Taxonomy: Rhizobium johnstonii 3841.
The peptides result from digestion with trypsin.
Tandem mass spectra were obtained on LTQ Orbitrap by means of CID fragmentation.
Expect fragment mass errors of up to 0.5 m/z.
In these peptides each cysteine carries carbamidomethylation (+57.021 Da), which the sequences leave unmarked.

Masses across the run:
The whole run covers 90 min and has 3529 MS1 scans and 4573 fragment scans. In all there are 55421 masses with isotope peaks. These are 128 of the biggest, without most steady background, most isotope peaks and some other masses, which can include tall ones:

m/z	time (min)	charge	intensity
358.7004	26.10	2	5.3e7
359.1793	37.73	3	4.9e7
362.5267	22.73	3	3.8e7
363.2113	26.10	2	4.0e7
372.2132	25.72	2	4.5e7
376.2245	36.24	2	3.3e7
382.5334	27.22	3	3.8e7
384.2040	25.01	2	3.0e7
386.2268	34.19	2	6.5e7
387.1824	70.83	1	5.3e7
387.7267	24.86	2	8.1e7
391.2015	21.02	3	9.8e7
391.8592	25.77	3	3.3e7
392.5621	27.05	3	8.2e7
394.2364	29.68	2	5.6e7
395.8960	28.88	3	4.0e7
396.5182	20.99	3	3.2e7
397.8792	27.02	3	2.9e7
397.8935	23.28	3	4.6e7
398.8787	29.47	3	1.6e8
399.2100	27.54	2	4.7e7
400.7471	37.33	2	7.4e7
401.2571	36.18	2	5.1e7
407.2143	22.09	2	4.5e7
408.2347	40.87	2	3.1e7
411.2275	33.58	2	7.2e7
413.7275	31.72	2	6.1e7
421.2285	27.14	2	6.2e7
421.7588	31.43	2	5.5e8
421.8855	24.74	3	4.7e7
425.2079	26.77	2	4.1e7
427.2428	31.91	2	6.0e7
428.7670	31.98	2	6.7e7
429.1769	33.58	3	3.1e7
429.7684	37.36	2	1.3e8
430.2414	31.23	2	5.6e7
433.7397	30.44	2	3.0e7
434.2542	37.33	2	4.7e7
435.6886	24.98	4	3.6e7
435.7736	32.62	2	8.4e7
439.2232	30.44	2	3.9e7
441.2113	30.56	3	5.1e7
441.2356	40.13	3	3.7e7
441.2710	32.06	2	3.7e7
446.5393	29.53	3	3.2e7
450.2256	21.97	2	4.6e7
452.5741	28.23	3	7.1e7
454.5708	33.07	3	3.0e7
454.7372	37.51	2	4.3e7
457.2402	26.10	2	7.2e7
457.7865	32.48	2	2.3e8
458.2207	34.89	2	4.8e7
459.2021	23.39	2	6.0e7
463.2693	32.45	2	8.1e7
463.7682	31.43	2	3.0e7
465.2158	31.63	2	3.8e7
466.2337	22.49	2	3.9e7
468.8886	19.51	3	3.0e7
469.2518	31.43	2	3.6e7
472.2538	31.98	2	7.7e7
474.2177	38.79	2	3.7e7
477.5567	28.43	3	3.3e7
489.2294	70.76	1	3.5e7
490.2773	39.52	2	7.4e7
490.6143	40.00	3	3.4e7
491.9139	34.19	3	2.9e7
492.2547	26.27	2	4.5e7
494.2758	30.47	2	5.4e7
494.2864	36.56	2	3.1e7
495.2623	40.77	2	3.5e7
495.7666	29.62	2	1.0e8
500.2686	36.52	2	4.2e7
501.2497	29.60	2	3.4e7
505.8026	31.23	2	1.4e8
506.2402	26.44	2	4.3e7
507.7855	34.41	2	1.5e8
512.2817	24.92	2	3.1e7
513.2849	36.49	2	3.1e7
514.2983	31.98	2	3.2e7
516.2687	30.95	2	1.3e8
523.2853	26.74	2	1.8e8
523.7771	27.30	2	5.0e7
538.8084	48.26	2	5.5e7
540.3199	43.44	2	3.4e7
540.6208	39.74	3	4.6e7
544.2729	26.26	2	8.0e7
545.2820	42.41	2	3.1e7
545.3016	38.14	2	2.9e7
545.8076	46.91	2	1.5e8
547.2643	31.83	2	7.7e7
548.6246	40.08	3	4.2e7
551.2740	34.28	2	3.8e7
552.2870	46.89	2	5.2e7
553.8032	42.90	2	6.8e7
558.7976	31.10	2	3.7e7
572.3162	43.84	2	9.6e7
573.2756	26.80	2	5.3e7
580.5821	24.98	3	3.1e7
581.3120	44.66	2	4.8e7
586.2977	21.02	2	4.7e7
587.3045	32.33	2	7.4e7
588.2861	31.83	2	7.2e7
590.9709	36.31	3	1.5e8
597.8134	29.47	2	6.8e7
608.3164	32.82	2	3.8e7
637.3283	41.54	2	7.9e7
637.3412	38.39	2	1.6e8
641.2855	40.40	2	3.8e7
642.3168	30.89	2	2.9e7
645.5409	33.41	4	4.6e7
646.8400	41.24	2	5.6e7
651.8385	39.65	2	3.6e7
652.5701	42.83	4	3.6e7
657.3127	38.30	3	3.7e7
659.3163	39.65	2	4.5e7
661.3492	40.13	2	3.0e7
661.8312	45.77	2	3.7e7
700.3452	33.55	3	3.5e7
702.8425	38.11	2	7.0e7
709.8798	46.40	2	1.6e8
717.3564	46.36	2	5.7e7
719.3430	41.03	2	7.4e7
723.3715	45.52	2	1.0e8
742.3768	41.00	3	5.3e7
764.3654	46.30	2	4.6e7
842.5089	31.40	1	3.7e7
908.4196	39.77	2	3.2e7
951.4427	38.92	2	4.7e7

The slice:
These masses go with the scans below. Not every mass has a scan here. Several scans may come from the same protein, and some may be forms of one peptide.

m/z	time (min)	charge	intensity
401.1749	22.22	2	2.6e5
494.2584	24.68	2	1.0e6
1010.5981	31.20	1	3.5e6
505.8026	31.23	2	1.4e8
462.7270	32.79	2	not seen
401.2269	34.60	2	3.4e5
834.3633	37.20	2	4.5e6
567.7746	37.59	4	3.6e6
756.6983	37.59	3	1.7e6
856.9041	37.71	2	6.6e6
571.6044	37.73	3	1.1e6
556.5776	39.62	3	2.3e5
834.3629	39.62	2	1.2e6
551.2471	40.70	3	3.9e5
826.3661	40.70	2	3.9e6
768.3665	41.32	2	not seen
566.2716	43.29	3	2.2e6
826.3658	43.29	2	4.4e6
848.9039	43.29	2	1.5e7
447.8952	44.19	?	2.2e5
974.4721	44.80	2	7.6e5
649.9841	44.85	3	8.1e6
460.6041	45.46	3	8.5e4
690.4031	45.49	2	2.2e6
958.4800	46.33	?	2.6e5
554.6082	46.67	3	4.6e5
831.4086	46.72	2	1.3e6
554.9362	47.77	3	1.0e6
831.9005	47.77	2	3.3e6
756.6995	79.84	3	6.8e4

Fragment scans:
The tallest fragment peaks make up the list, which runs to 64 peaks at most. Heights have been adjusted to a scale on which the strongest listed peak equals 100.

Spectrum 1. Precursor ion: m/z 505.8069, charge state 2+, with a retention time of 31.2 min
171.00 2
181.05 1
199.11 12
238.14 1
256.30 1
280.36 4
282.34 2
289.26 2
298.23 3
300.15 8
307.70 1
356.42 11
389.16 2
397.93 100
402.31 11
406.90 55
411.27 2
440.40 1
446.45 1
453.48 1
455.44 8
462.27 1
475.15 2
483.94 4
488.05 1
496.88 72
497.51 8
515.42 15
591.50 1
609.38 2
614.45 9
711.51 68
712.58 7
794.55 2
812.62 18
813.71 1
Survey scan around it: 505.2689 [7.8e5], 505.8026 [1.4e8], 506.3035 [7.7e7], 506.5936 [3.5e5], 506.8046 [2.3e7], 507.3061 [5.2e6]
Likeliest peptide: TPTPVIINR
Confidence: confident
Protein: Universal stress related protein (RL1868, Q1MI48)
Interpreted peaks:
199.11 → b2
289.26 → y2
300.15 → b3
356.42 → y6^2
397.93 → y7-H2O^2
402.31 → y3
406.90 → y7^2
455.44 → y8^2
496.88 → prec-H2O^2
515.42 → y4
609.38 → b6
614.45 → y5
711.51 → y6
712.58 → y6 M+1
812.62 → y7
813.71 → y7 M+1

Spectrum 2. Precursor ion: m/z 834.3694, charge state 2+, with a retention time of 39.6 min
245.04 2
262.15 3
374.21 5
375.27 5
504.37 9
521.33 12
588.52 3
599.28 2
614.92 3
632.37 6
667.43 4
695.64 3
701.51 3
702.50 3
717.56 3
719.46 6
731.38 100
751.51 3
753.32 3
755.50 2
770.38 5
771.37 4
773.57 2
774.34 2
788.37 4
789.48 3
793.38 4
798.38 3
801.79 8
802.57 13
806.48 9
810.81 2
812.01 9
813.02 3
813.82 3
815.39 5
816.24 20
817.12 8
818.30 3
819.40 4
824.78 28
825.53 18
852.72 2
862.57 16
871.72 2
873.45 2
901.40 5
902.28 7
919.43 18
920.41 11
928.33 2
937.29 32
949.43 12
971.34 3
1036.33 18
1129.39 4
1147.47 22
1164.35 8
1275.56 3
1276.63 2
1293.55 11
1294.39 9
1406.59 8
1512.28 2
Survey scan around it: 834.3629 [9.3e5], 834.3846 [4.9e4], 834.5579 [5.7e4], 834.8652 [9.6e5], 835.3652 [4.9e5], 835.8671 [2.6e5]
Likeliest peptide: NM(ox)IEQSSMPIFM(ox)AH
Confidence: confident
Protein: Universal stress related protein (RL1868, Q1MI48)
Interpreted peaks:
245.04 → b2-NH3
262.15 → b2
374.21 → y3
375.27 → b3
504.37 → b4
521.33 → y4
632.37 → b5
719.46 → b6
731.38 → y6
788.37 → b7-H2O
806.48 → b7
862.57 → y7
919.43 → b8-H2O
937.29 → b8
949.43 → y8
1036.33 → y9
1129.39 → b10-H2O
1147.47 → b10
1275.56 → y11-H2O
1293.55 → y11
1294.39 → y11 M+1
1406.59 → y12

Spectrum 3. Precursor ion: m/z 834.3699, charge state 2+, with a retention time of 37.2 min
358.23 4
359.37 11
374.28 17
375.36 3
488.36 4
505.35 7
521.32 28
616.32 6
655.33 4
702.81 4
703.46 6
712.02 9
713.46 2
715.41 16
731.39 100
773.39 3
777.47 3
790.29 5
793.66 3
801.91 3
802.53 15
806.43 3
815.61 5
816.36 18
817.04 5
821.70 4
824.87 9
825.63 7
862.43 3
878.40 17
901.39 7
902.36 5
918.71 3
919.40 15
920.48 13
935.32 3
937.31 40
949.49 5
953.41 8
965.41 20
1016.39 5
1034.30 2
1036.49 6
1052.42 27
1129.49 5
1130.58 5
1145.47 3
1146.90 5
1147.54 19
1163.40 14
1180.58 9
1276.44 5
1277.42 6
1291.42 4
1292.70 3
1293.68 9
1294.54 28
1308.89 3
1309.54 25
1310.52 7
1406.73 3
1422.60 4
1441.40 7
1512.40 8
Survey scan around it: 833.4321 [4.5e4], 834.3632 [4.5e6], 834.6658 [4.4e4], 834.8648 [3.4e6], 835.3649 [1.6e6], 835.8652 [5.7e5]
Same precursor as scan 2, but 2 min earlier. A modification may sit on another residue here, which would move the fragments between the two sites. The peaks in common include that scan's b8, b10, y3, y4 and y6.
Likeliest peptide: NMIEQSSM(ox)PIFM(ox)AH
Confidence: confident
Protein: Universal stress related protein (RL1868, Q1MI48)
Interpreted peaks:
359.37 → b3
374.28 → y3
375.36 → y3 M+1
488.36 → b4
521.32 → y4
655.33 → y11^2
712.02 → y12^2
731.39 → y6
773.39 → b7-NH3
777.47 → y13^2
790.29 → b7
878.40 → y7
919.40 → b8-H2O
937.31 → b8
965.41 → y8
1016.39 → b9-H2O
1052.42 → y9
1129.49 → b10-H2O
1130.58 → b10-NH3
1147.54 → b10
1163.40 → y10-NH3
1180.58 → y10
1294.54 → b11
1309.54 → y11
1310.52 → y11 M+1
1422.60 → y12

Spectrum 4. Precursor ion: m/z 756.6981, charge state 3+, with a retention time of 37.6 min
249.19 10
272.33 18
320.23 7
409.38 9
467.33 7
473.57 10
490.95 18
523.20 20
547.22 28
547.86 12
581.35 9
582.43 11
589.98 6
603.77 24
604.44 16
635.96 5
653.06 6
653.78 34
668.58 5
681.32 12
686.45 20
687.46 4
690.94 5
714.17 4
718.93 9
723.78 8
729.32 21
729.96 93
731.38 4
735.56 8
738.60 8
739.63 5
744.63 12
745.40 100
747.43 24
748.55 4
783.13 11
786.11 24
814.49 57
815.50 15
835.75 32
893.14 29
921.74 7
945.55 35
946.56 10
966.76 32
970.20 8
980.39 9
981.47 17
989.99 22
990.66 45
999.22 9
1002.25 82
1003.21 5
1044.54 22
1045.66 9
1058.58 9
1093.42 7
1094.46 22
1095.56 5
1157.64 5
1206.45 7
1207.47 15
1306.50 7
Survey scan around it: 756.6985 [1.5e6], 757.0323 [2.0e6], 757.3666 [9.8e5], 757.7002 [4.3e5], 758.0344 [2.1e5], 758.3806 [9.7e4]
Likeliest peptide: QHAM(ox)DVNADLIVMGAYNHPR
Confidence: confident
Protein: Universal stress related protein (RL1868, Q1MI48)
Interpreted peaks:
249.19 → b2-NH3
272.33 → y2
320.23 → b3-NH3
409.38 → y3
467.33 → b4-NH3
473.57 → y8^2
581.35 → b5-H2O
635.96 → y11^2
681.32 → b6-NH3
686.45 → y5
687.46 → y5 M+1
714.17 → y19^3
718.93 → b13-H2O^2
729.32 → y13^2
747.43 → b14-H2O^2
783.13 → b15-H2O^2
786.11 → y14^2
814.49 → y7
815.50 → y7 M+1
835.75 → y15^2
893.14 → y16^2
921.74 → b17-H2O^2
945.55 → y8
946.56 → y8 M+1
966.76 → y17^2
980.39 → b9-H2O
981.47 → b9-NH3
999.22 → b18^2
1002.25 → y18^2
1044.54 → y9
1045.66 → y9 M+1
1157.64 → y10

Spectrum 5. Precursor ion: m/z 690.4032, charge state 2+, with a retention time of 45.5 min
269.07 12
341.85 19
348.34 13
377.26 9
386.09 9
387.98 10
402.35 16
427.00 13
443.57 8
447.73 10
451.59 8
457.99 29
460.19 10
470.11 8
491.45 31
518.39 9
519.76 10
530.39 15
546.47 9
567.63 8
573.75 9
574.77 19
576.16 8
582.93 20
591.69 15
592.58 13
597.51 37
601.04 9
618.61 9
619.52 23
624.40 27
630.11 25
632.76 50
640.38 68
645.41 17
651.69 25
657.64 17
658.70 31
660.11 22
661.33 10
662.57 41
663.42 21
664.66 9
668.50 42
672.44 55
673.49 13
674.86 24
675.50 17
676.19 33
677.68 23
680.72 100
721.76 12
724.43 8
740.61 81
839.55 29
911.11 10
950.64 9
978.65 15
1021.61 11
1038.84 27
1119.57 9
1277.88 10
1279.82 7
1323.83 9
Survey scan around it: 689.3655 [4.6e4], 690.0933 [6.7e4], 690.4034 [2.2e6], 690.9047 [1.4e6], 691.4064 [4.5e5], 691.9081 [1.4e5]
Likeliest peptide: DLLAQVPLQNIR
Confidence: confident
Protein: Trans-aconitate 2-methyltransferase (tam, Q1MJP7)
Interpreted peaks:
402.35 → y3
519.76 → y9^2
530.39 → y4
576.16 → y10^2
632.76 → y11^2
640.38 → b6
740.61 → y6
839.55 → y7
950.64 → y8-NH3 or a9
978.65 → b9
1021.61 → y9-NH3
1038.84 → y9

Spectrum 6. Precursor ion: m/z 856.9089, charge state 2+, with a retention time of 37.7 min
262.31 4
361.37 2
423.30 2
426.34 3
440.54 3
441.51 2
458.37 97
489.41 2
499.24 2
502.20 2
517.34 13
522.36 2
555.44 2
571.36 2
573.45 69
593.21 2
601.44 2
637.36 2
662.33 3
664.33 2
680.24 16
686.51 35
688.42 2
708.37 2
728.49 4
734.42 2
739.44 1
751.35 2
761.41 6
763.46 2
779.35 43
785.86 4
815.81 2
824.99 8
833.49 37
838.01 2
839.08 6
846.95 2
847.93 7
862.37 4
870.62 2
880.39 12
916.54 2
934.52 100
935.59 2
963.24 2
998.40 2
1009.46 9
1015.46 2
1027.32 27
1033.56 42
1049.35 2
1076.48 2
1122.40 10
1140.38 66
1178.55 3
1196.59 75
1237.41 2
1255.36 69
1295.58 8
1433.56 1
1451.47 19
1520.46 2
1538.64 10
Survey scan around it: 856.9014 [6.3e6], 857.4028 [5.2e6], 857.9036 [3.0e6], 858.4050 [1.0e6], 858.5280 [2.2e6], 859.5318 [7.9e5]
Likeliest peptide: AADCVYVTM(ox)IDPVSR
Confidence: confident
Protein: Universal stress related protein (RL1868, Q1MI48)
Interpreted peaks:
262.31 → y2
458.37 → y4
489.41 → a5
517.34 → b5 or y9^2
573.45 → y5
662.33 → b6-H2O
680.24 → b6
686.51 → y6
728.49 → y12^2
761.41 → b7-H2O
779.35 → b7
785.86 → y13^2
833.49 → y7
847.93 → prec-H2O^2
862.37 → b8-H2O
880.39 → b8
934.52 → y8
935.59 → y8 M+1
1009.46 → b9-H2O
1027.32 → b9
1033.56 → y9
1122.40 → b10-H2O
1140.38 → b10
1178.55 → y10-H2O
1196.59 → y10
1237.41 → b11-H2O
1255.36 → b11
1295.58 → y11
1451.47 → b13
1538.64 → b14

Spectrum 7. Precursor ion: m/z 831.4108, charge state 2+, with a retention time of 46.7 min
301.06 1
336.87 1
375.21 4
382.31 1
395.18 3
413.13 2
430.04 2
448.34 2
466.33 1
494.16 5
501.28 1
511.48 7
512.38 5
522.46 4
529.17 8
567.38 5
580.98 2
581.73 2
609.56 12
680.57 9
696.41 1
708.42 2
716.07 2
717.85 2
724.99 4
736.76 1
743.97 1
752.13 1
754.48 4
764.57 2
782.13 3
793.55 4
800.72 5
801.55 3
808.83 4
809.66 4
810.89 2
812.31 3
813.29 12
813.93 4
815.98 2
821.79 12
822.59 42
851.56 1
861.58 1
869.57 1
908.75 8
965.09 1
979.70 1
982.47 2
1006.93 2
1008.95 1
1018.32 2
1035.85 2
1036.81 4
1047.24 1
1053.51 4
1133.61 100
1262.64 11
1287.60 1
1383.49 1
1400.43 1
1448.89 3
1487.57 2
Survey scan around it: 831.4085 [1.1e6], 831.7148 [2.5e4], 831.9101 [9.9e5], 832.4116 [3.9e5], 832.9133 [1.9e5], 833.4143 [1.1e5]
Likeliest peptide: VNGEEPGADIASFLSR
Confidence: confident
Protein: Universal stress related protein (RL1868, Q1MI48)
Interpreted peaks:
375.21 → y3
511.48 → b5-H2O
522.46 → y4
529.17 → b5
567.38 → y11^2
609.56 → y5
680.57 → y6
716.07 → y14-H2O^2
724.99 → y14^2
754.48 → b8
782.13 → y15^2
793.55 → y7
822.59 → prec-H2O^2
908.75 → y8
1053.51 → b11
1133.61 → y11
1262.64 → y12
1448.89 → y14

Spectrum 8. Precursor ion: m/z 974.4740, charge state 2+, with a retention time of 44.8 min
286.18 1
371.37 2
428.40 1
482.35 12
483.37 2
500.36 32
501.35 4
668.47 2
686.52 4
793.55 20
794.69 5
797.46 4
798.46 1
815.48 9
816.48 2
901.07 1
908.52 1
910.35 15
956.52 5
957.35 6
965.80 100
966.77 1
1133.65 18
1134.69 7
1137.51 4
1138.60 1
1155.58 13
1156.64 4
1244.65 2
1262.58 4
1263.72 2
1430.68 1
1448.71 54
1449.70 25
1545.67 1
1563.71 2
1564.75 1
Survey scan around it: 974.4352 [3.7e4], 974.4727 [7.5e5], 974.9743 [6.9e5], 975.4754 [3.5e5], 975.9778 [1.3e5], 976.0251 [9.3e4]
Compared with scan 7, the neutral mass is about 286.13 Da heavier. Shared peaks include scan 7's y7, y8, y11, y12 and y14. Moved by the same mass: that scan's b5 to 815.48 (b7 here).
Likeliest peptide: ERVN(deam)GEEPGADIASFLSR
Confidence: probable
Protein: Universal stress related protein (RL1868, Q1MI48)
Interpreted peaks:
482.35 → b4-H2O
500.36 → b4
501.35 → b4 M+1
668.47 → b6-H2O
686.52 → b6
793.55 → y7
794.69 → y7 M+1
797.46 → b7-H2O
815.48 → b7
816.48 → b7 M+1
908.52 → y8
910.35 → y17^2
965.80 → prec-H2O^2
1133.65 → y11
1134.69 → y11 M+1
1137.51 → b11-H2O
1155.58 → b11
1156.64 → b11 M+1
1262.58 → y12
1263.72 → y12 M+1
1448.71 → y14
1449.70 → y14 M+1
1563.71 → y15
1564.75 → y15 M+1

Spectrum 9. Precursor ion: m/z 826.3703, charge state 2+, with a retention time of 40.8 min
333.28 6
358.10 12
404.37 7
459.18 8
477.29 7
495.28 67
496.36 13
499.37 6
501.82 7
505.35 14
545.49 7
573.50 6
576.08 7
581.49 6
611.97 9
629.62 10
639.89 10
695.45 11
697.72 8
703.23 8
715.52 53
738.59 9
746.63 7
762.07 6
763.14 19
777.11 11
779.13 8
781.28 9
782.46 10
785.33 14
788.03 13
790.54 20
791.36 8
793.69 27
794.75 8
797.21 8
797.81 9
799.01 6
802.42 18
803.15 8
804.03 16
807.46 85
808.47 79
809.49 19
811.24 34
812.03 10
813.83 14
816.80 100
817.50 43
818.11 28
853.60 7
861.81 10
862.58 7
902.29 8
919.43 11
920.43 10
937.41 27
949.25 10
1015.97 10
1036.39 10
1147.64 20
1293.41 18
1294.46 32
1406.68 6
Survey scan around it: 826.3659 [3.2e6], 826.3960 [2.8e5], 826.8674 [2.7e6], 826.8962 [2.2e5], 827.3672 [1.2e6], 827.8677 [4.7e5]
Relative to scan 2, this peptide measures about 16.00 Da lighter. Recurring here: scan 2's b8, b10, y8, y9, y11 and y12. Moved by the same mass: scan 2's b6 to 703.23, b7 to 790.54, y3 to 358.10, y4 to 505.35, y6 to 715.52.
Likeliest peptide: NMIEQSSM(ox)PIFMAH
Confidence: confident
Protein: Universal stress related protein (RL1868, Q1MI48)
Interpreted peaks:
358.10 → y3
505.35 → y4
703.23 → b6
715.52 → y6
790.54 → b7
791.36 → b7 M+1
817.50 → prec-H2O^2
919.43 → b8-H2O
937.41 → b8
949.25 → y8
1036.39 → y9
1147.64 → b10
1293.41 → y11
1294.46 → b11
1406.68 → y12

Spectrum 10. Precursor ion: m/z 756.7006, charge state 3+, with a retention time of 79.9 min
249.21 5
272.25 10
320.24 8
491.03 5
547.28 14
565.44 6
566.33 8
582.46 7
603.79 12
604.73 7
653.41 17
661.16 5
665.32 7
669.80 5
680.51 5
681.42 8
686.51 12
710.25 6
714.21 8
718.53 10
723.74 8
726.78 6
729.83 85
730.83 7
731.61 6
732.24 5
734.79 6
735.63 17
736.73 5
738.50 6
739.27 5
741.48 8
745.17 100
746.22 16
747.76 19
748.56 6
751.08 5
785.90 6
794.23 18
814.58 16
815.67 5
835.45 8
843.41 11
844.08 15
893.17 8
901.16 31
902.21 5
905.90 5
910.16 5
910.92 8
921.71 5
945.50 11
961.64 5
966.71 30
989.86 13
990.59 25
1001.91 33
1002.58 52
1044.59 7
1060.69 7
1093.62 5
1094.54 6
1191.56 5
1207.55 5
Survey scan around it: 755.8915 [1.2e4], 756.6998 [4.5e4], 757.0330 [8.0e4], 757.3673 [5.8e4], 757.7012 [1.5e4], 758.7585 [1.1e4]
The same precursor as scan 4, but 42 min later. A modification may sit on another residue here, which would move the fragments between the two sites. The peaks in common include scan 4's y2, y5, y7, y17^2 and y18^2.
Likeliest peptide: QHAMDVNADLIVM(ox)GAYNHPR
Confidence: likely
Other contenders: QHAM(ox)DVNADLIVMGAYNHPR (unlikely)
The peaks do not settle the modification site.
Protein: Universal stress related protein (RL1868, Q1MI48)
Interpreted peaks (top candidate):
249.21 → b2-NH3
272.25 → y2
320.24 → b3-NH3
565.44 → b5-H2O
566.33 → b5-NH3
665.32 → b6-NH3
686.51 → y5
747.76 → b14-H2O^2
794.23 → y14^2
814.58 → y7
815.67 → y7 M+1
843.41 → y15^2
901.16 → y16^2
961.64 → y8
966.71 → y17^2
1001.91 → y18^2
1060.69 → y9

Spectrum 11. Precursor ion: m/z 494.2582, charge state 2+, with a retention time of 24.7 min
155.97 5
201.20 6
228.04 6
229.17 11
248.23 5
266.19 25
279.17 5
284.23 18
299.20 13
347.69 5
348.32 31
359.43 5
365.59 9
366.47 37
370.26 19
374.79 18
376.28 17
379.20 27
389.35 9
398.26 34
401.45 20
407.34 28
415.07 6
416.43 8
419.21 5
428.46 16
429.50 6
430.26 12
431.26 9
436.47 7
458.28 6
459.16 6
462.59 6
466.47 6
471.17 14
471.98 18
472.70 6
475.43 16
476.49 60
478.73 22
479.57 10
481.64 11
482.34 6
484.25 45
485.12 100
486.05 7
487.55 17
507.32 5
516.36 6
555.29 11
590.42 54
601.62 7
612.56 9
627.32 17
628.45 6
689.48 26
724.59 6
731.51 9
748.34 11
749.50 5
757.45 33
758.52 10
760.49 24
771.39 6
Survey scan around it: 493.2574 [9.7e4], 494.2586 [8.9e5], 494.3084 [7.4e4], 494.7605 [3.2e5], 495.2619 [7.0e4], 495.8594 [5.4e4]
Likeliest peptide: GAVAVVDGDGK
Confidence: confident
Protein: L-asparaginase II (ansA, Q1MJT4)
Interpreted peaks:
228.04 → b3
299.20 → b4
376.28 → y4
398.26 → b5
485.12 → prec-H2O^2
590.42 → y6
612.56 → b7
689.48 → y7
760.49 → y8

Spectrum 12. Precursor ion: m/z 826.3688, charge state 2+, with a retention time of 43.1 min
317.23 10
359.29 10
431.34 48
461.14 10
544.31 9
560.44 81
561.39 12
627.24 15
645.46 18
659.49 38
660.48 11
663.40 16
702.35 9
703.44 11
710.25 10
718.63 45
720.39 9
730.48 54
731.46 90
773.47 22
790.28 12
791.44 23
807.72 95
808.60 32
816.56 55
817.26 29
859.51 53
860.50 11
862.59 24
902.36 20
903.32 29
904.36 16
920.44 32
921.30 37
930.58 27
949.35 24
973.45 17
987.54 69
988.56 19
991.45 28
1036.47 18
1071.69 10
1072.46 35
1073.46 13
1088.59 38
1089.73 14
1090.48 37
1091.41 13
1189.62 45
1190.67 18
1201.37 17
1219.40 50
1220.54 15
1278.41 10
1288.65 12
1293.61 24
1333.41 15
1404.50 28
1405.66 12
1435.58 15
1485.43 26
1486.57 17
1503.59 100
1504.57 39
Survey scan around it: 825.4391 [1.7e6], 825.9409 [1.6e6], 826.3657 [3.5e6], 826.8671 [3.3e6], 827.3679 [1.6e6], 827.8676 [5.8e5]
The same precursor as scan 9, but 2 min later. A modification may sit on another residue here, which would move the fragments between the two sites. The peaks in common include that scan's b6, b7, y8, y9 and y11.
Likeliest peptide: NMIEQSSMPIFM(ox)AH
Confidence: probable
Protein: Universal stress related protein (RL1868, Q1MI48)
Interpreted peaks:
359.29 → b3
703.44 → b6
731.46 → y6
790.28 → b7
817.26 → prec-H2O^2
862.59 → y7
903.32 → b8-H2O
921.30 → b8
949.35 → y8
1036.47 → y9
1278.41 → b11
1293.61 → y11

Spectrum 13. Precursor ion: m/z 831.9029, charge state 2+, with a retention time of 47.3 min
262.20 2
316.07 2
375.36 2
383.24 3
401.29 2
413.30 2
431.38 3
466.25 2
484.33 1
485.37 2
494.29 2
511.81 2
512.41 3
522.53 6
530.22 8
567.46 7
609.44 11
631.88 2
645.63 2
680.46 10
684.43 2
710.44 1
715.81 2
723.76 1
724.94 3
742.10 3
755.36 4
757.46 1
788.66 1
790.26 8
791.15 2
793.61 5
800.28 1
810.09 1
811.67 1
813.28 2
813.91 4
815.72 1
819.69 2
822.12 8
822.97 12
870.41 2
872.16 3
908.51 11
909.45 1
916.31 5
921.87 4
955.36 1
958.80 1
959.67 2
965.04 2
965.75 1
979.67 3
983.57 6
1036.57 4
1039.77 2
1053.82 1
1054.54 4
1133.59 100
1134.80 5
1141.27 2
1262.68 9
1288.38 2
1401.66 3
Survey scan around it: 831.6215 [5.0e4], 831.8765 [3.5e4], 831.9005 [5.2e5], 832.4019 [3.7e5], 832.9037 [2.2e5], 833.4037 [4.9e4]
Relative to scan 7, this peptide measures about 0.98 Da heavier. Shared peaks include that scan's y5, y6, y7, y8, y11, y11^2, y12 and y14^2.
Likeliest peptide: VN(deam)GEEPGADIASFLSR
Confidence: probable
Protein: Universal stress related protein (RL1868, Q1MI48)
Interpreted peaks:
262.20 → y2
375.36 → y3
383.24 → b4-H2O
522.53 → y4
530.22 → b5
567.46 → y11^2
609.44 → y5
680.46 → y6
724.94 → y14^2
755.36 → b8
793.61 → y7
822.97 → prec-H2O^2
870.41 → b9
908.51 → y8
909.45 → y8 M+1
979.67 → y9
983.57 → b10
1054.54 → b11
1133.59 → y11
1262.68 → y12
1401.66 → b14

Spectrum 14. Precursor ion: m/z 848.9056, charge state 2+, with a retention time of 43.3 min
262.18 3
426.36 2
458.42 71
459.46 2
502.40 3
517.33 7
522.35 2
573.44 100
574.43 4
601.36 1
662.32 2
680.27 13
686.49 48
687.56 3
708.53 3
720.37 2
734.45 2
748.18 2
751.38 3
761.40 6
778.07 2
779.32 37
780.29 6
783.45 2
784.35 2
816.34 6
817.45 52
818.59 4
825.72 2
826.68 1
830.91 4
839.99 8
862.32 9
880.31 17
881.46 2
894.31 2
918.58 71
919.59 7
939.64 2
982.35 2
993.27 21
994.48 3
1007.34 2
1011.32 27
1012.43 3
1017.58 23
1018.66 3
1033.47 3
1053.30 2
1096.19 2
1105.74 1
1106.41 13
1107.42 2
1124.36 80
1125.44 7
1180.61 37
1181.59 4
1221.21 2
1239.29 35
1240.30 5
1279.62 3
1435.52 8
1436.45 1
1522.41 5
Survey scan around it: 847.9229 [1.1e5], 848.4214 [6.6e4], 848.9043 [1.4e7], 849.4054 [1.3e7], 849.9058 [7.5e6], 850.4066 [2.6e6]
Against scan 6, this peptide measures about 16.01 Da lighter. The peaks in common include that scan's b6, b7, b8, y2, y4, y5 and y6. Shifted by that mass: that scan's b9 to 1011.32, b10 to 1124.36, b11 to 1239.29, b13 to 1435.52, y7 to 817.45.
Likeliest peptide: AADCVYVTMIDPVSR
Confidence: confident
Protein: Universal stress related protein (RL1868, Q1MI48)
Interpreted peaks:
262.18 → y2
458.42 → y4
459.46 → y4 M+1
517.33 → b5
573.44 → y5
574.43 → y5 M+1
662.32 → b6-H2O
680.27 → b6
686.49 → y6
687.56 → y6 M+1
751.38 → a7
761.40 → b7-H2O
779.32 → b7
780.29 → b7 M+1
817.45 → y7
818.59 → y7 M+1
839.99 → prec-H2O^2
862.32 → b8-H2O
880.31 → b8
881.46 → b8 M+1
918.58 → y8
919.59 → y8 M+1
993.27 → b9-H2O
1011.32 → b9
1012.43 → b9 M+1
1017.58 → y9
1018.66 → y9 M+1
1106.41 → b10-H2O
1107.42 → b10-H2O M+1
1124.36 → b10
1125.44 → b10 M+1
1180.61 → y10
1181.59 → y10 M+1
1239.29 → b11
1240.30 → b11 M+1
1279.62 → y11
1435.52 → b13
1436.45 → b13 M+1

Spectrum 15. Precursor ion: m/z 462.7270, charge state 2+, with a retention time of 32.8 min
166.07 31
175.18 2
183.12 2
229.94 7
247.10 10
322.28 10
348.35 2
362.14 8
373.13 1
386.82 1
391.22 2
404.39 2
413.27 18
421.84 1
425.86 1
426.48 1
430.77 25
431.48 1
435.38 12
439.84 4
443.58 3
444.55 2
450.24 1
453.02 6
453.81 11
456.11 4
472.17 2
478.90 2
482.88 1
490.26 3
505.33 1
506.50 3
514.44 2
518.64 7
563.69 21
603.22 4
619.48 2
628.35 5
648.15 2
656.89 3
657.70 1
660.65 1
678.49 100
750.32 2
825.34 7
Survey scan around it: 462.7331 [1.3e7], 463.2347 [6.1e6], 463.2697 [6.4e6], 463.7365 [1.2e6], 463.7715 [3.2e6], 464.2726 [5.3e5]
Likeliest peptide: VM(ox)DGALFR
Confidence: probable
Protein: Universal stress related protein (RL1868, Q1MI48)
Interpreted peaks:
247.10 → b2
322.28 → y2
362.14 → b3
391.22 → a4
404.39 → y7-H2O^2
413.27 → y7^2
435.38 → y3
453.81 → prec-H2O^2
490.26 → b5
506.50 → y4
563.69 → y5
603.22 → b6
678.49 → y6
750.32 → b7
825.34 → y7

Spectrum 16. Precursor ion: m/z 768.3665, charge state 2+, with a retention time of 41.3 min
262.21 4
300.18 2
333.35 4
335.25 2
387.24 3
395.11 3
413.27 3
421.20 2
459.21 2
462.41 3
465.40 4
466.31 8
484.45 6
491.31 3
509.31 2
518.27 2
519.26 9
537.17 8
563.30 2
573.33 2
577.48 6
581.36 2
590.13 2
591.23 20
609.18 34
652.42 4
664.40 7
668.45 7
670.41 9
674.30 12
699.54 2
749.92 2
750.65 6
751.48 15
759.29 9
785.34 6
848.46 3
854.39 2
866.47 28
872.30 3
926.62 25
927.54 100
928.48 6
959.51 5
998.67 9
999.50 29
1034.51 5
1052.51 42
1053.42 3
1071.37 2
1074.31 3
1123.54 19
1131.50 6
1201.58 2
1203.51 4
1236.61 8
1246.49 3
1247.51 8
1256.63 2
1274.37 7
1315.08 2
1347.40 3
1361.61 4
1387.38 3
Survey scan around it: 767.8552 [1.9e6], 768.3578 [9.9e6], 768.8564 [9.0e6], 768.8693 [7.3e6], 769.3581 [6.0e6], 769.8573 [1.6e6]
Likeliest peptide: SIVLAWDSSDEASR
Confidence: confident
Protein: Universal stress related protein (RL1868, Q1MI48)
Interpreted peaks:
262.21 → y2
300.18 → b3
333.35 → y3
413.27 → b4
462.41 → y4
466.31 → b5-H2O
484.45 → b5
577.48 → y5
652.42 → b6-H2O
664.40 → y6
668.45 → y12^2
670.41 → b6
751.48 → y7
759.29 → prec-H2O^2
785.34 → b7
848.46 → y8-H2O
854.39 → b8-H2O
866.47 → y8
959.51 → b9
1034.51 → y9-H2O
1052.51 → y9
1053.42 → y9 M+1
1123.54 → y10
1203.51 → b11
1236.61 → y11
1256.63 → b12-H2O
1361.61 → b13

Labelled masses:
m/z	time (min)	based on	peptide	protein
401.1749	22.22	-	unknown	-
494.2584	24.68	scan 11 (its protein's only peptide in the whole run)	GAVAVVDGDGK	ansA (rests on one peptide)
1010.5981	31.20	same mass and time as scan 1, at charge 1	TPTPVIINR	Universal stress related protein (Q1MI48)
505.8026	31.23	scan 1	TPTPVIINR	Universal stress related protein (Q1MI48)
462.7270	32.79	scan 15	VM(ox)DGALFR	Universal stress related protein (Q1MI48)
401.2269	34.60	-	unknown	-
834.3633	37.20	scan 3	NMIEQSSM(ox)PIFM(ox)AH	Universal stress related protein (Q1MI48)
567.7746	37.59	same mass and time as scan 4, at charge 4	QHAM(ox)DVNADLIVMGAYNHPR	Universal stress related protein (Q1MI48)
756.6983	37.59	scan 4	QHAM(ox)DVNADLIVMGAYNHPR	Universal stress related protein (Q1MI48)
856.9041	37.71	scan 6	AADCVYVTM(ox)IDPVSR	Universal stress related protein (Q1MI48)
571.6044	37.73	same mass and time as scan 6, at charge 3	AADCVYVTM(ox)IDPVSR	Universal stress related protein (Q1MI48)
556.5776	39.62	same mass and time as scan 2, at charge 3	NM(ox)IEQSSMPIFM(ox)AH	Universal stress related protein (Q1MI48)
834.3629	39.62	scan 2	NM(ox)IEQSSMPIFM(ox)AH	Universal stress related protein (Q1MI48)
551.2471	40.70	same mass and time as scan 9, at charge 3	NMIEQSSM(ox)PIFMAH	Universal stress related protein (Q1MI48)
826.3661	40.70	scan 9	NMIEQSSM(ox)PIFMAH	Universal stress related protein (Q1MI48)
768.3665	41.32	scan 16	SIVLAWDSSDEASR	Universal stress related protein (Q1MI48)
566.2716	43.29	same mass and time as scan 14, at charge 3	AADCVYVTMIDPVSR	Universal stress related protein (Q1MI48)
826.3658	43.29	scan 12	NMIEQSSMPIFM(ox)AH	Universal stress related protein (Q1MI48)
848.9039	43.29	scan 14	AADCVYVTMIDPVSR	Universal stress related protein (Q1MI48)
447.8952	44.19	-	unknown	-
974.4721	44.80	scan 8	ERVN(deam)GEEPGADIASFLSR	Universal stress related protein (Q1MI48)
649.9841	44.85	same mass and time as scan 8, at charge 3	ERVN(deam)GEEPGADIASFLSR	Universal stress related protein (Q1MI48)
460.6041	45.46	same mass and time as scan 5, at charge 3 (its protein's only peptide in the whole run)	DLLAQVPLQNIR	tam (rests on one peptide)
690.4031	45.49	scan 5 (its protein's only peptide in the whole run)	DLLAQVPLQNIR	tam (rests on one peptide)
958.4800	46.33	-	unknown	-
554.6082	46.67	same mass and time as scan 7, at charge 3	VNGEEPGADIASFLSR	Universal stress related protein (Q1MI48)
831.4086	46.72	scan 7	VNGEEPGADIASFLSR	Universal stress related protein (Q1MI48)
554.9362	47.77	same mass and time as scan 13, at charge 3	VN(deam)GEEPGADIASFLSR	Universal stress related protein (Q1MI48)
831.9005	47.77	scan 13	VN(deam)GEEPGADIASFLSR	Universal stress related protein (Q1MI48)
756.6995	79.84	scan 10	QHAMDVNADLIVM(ox)GAYNHPR (site uncertain)	Universal stress related protein (Q1MI48)

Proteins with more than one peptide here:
- Scans 1, 2, 3, 4, 6, 7, 8, 9, 10, 12, 13, 14, 15 and 16: 8 peptides of Universal stress related protein (RL1868, Q1MI48). These scans cover residues 127-143, 154-167, 178-210, 233-252 and 264-277 of its 277 residues.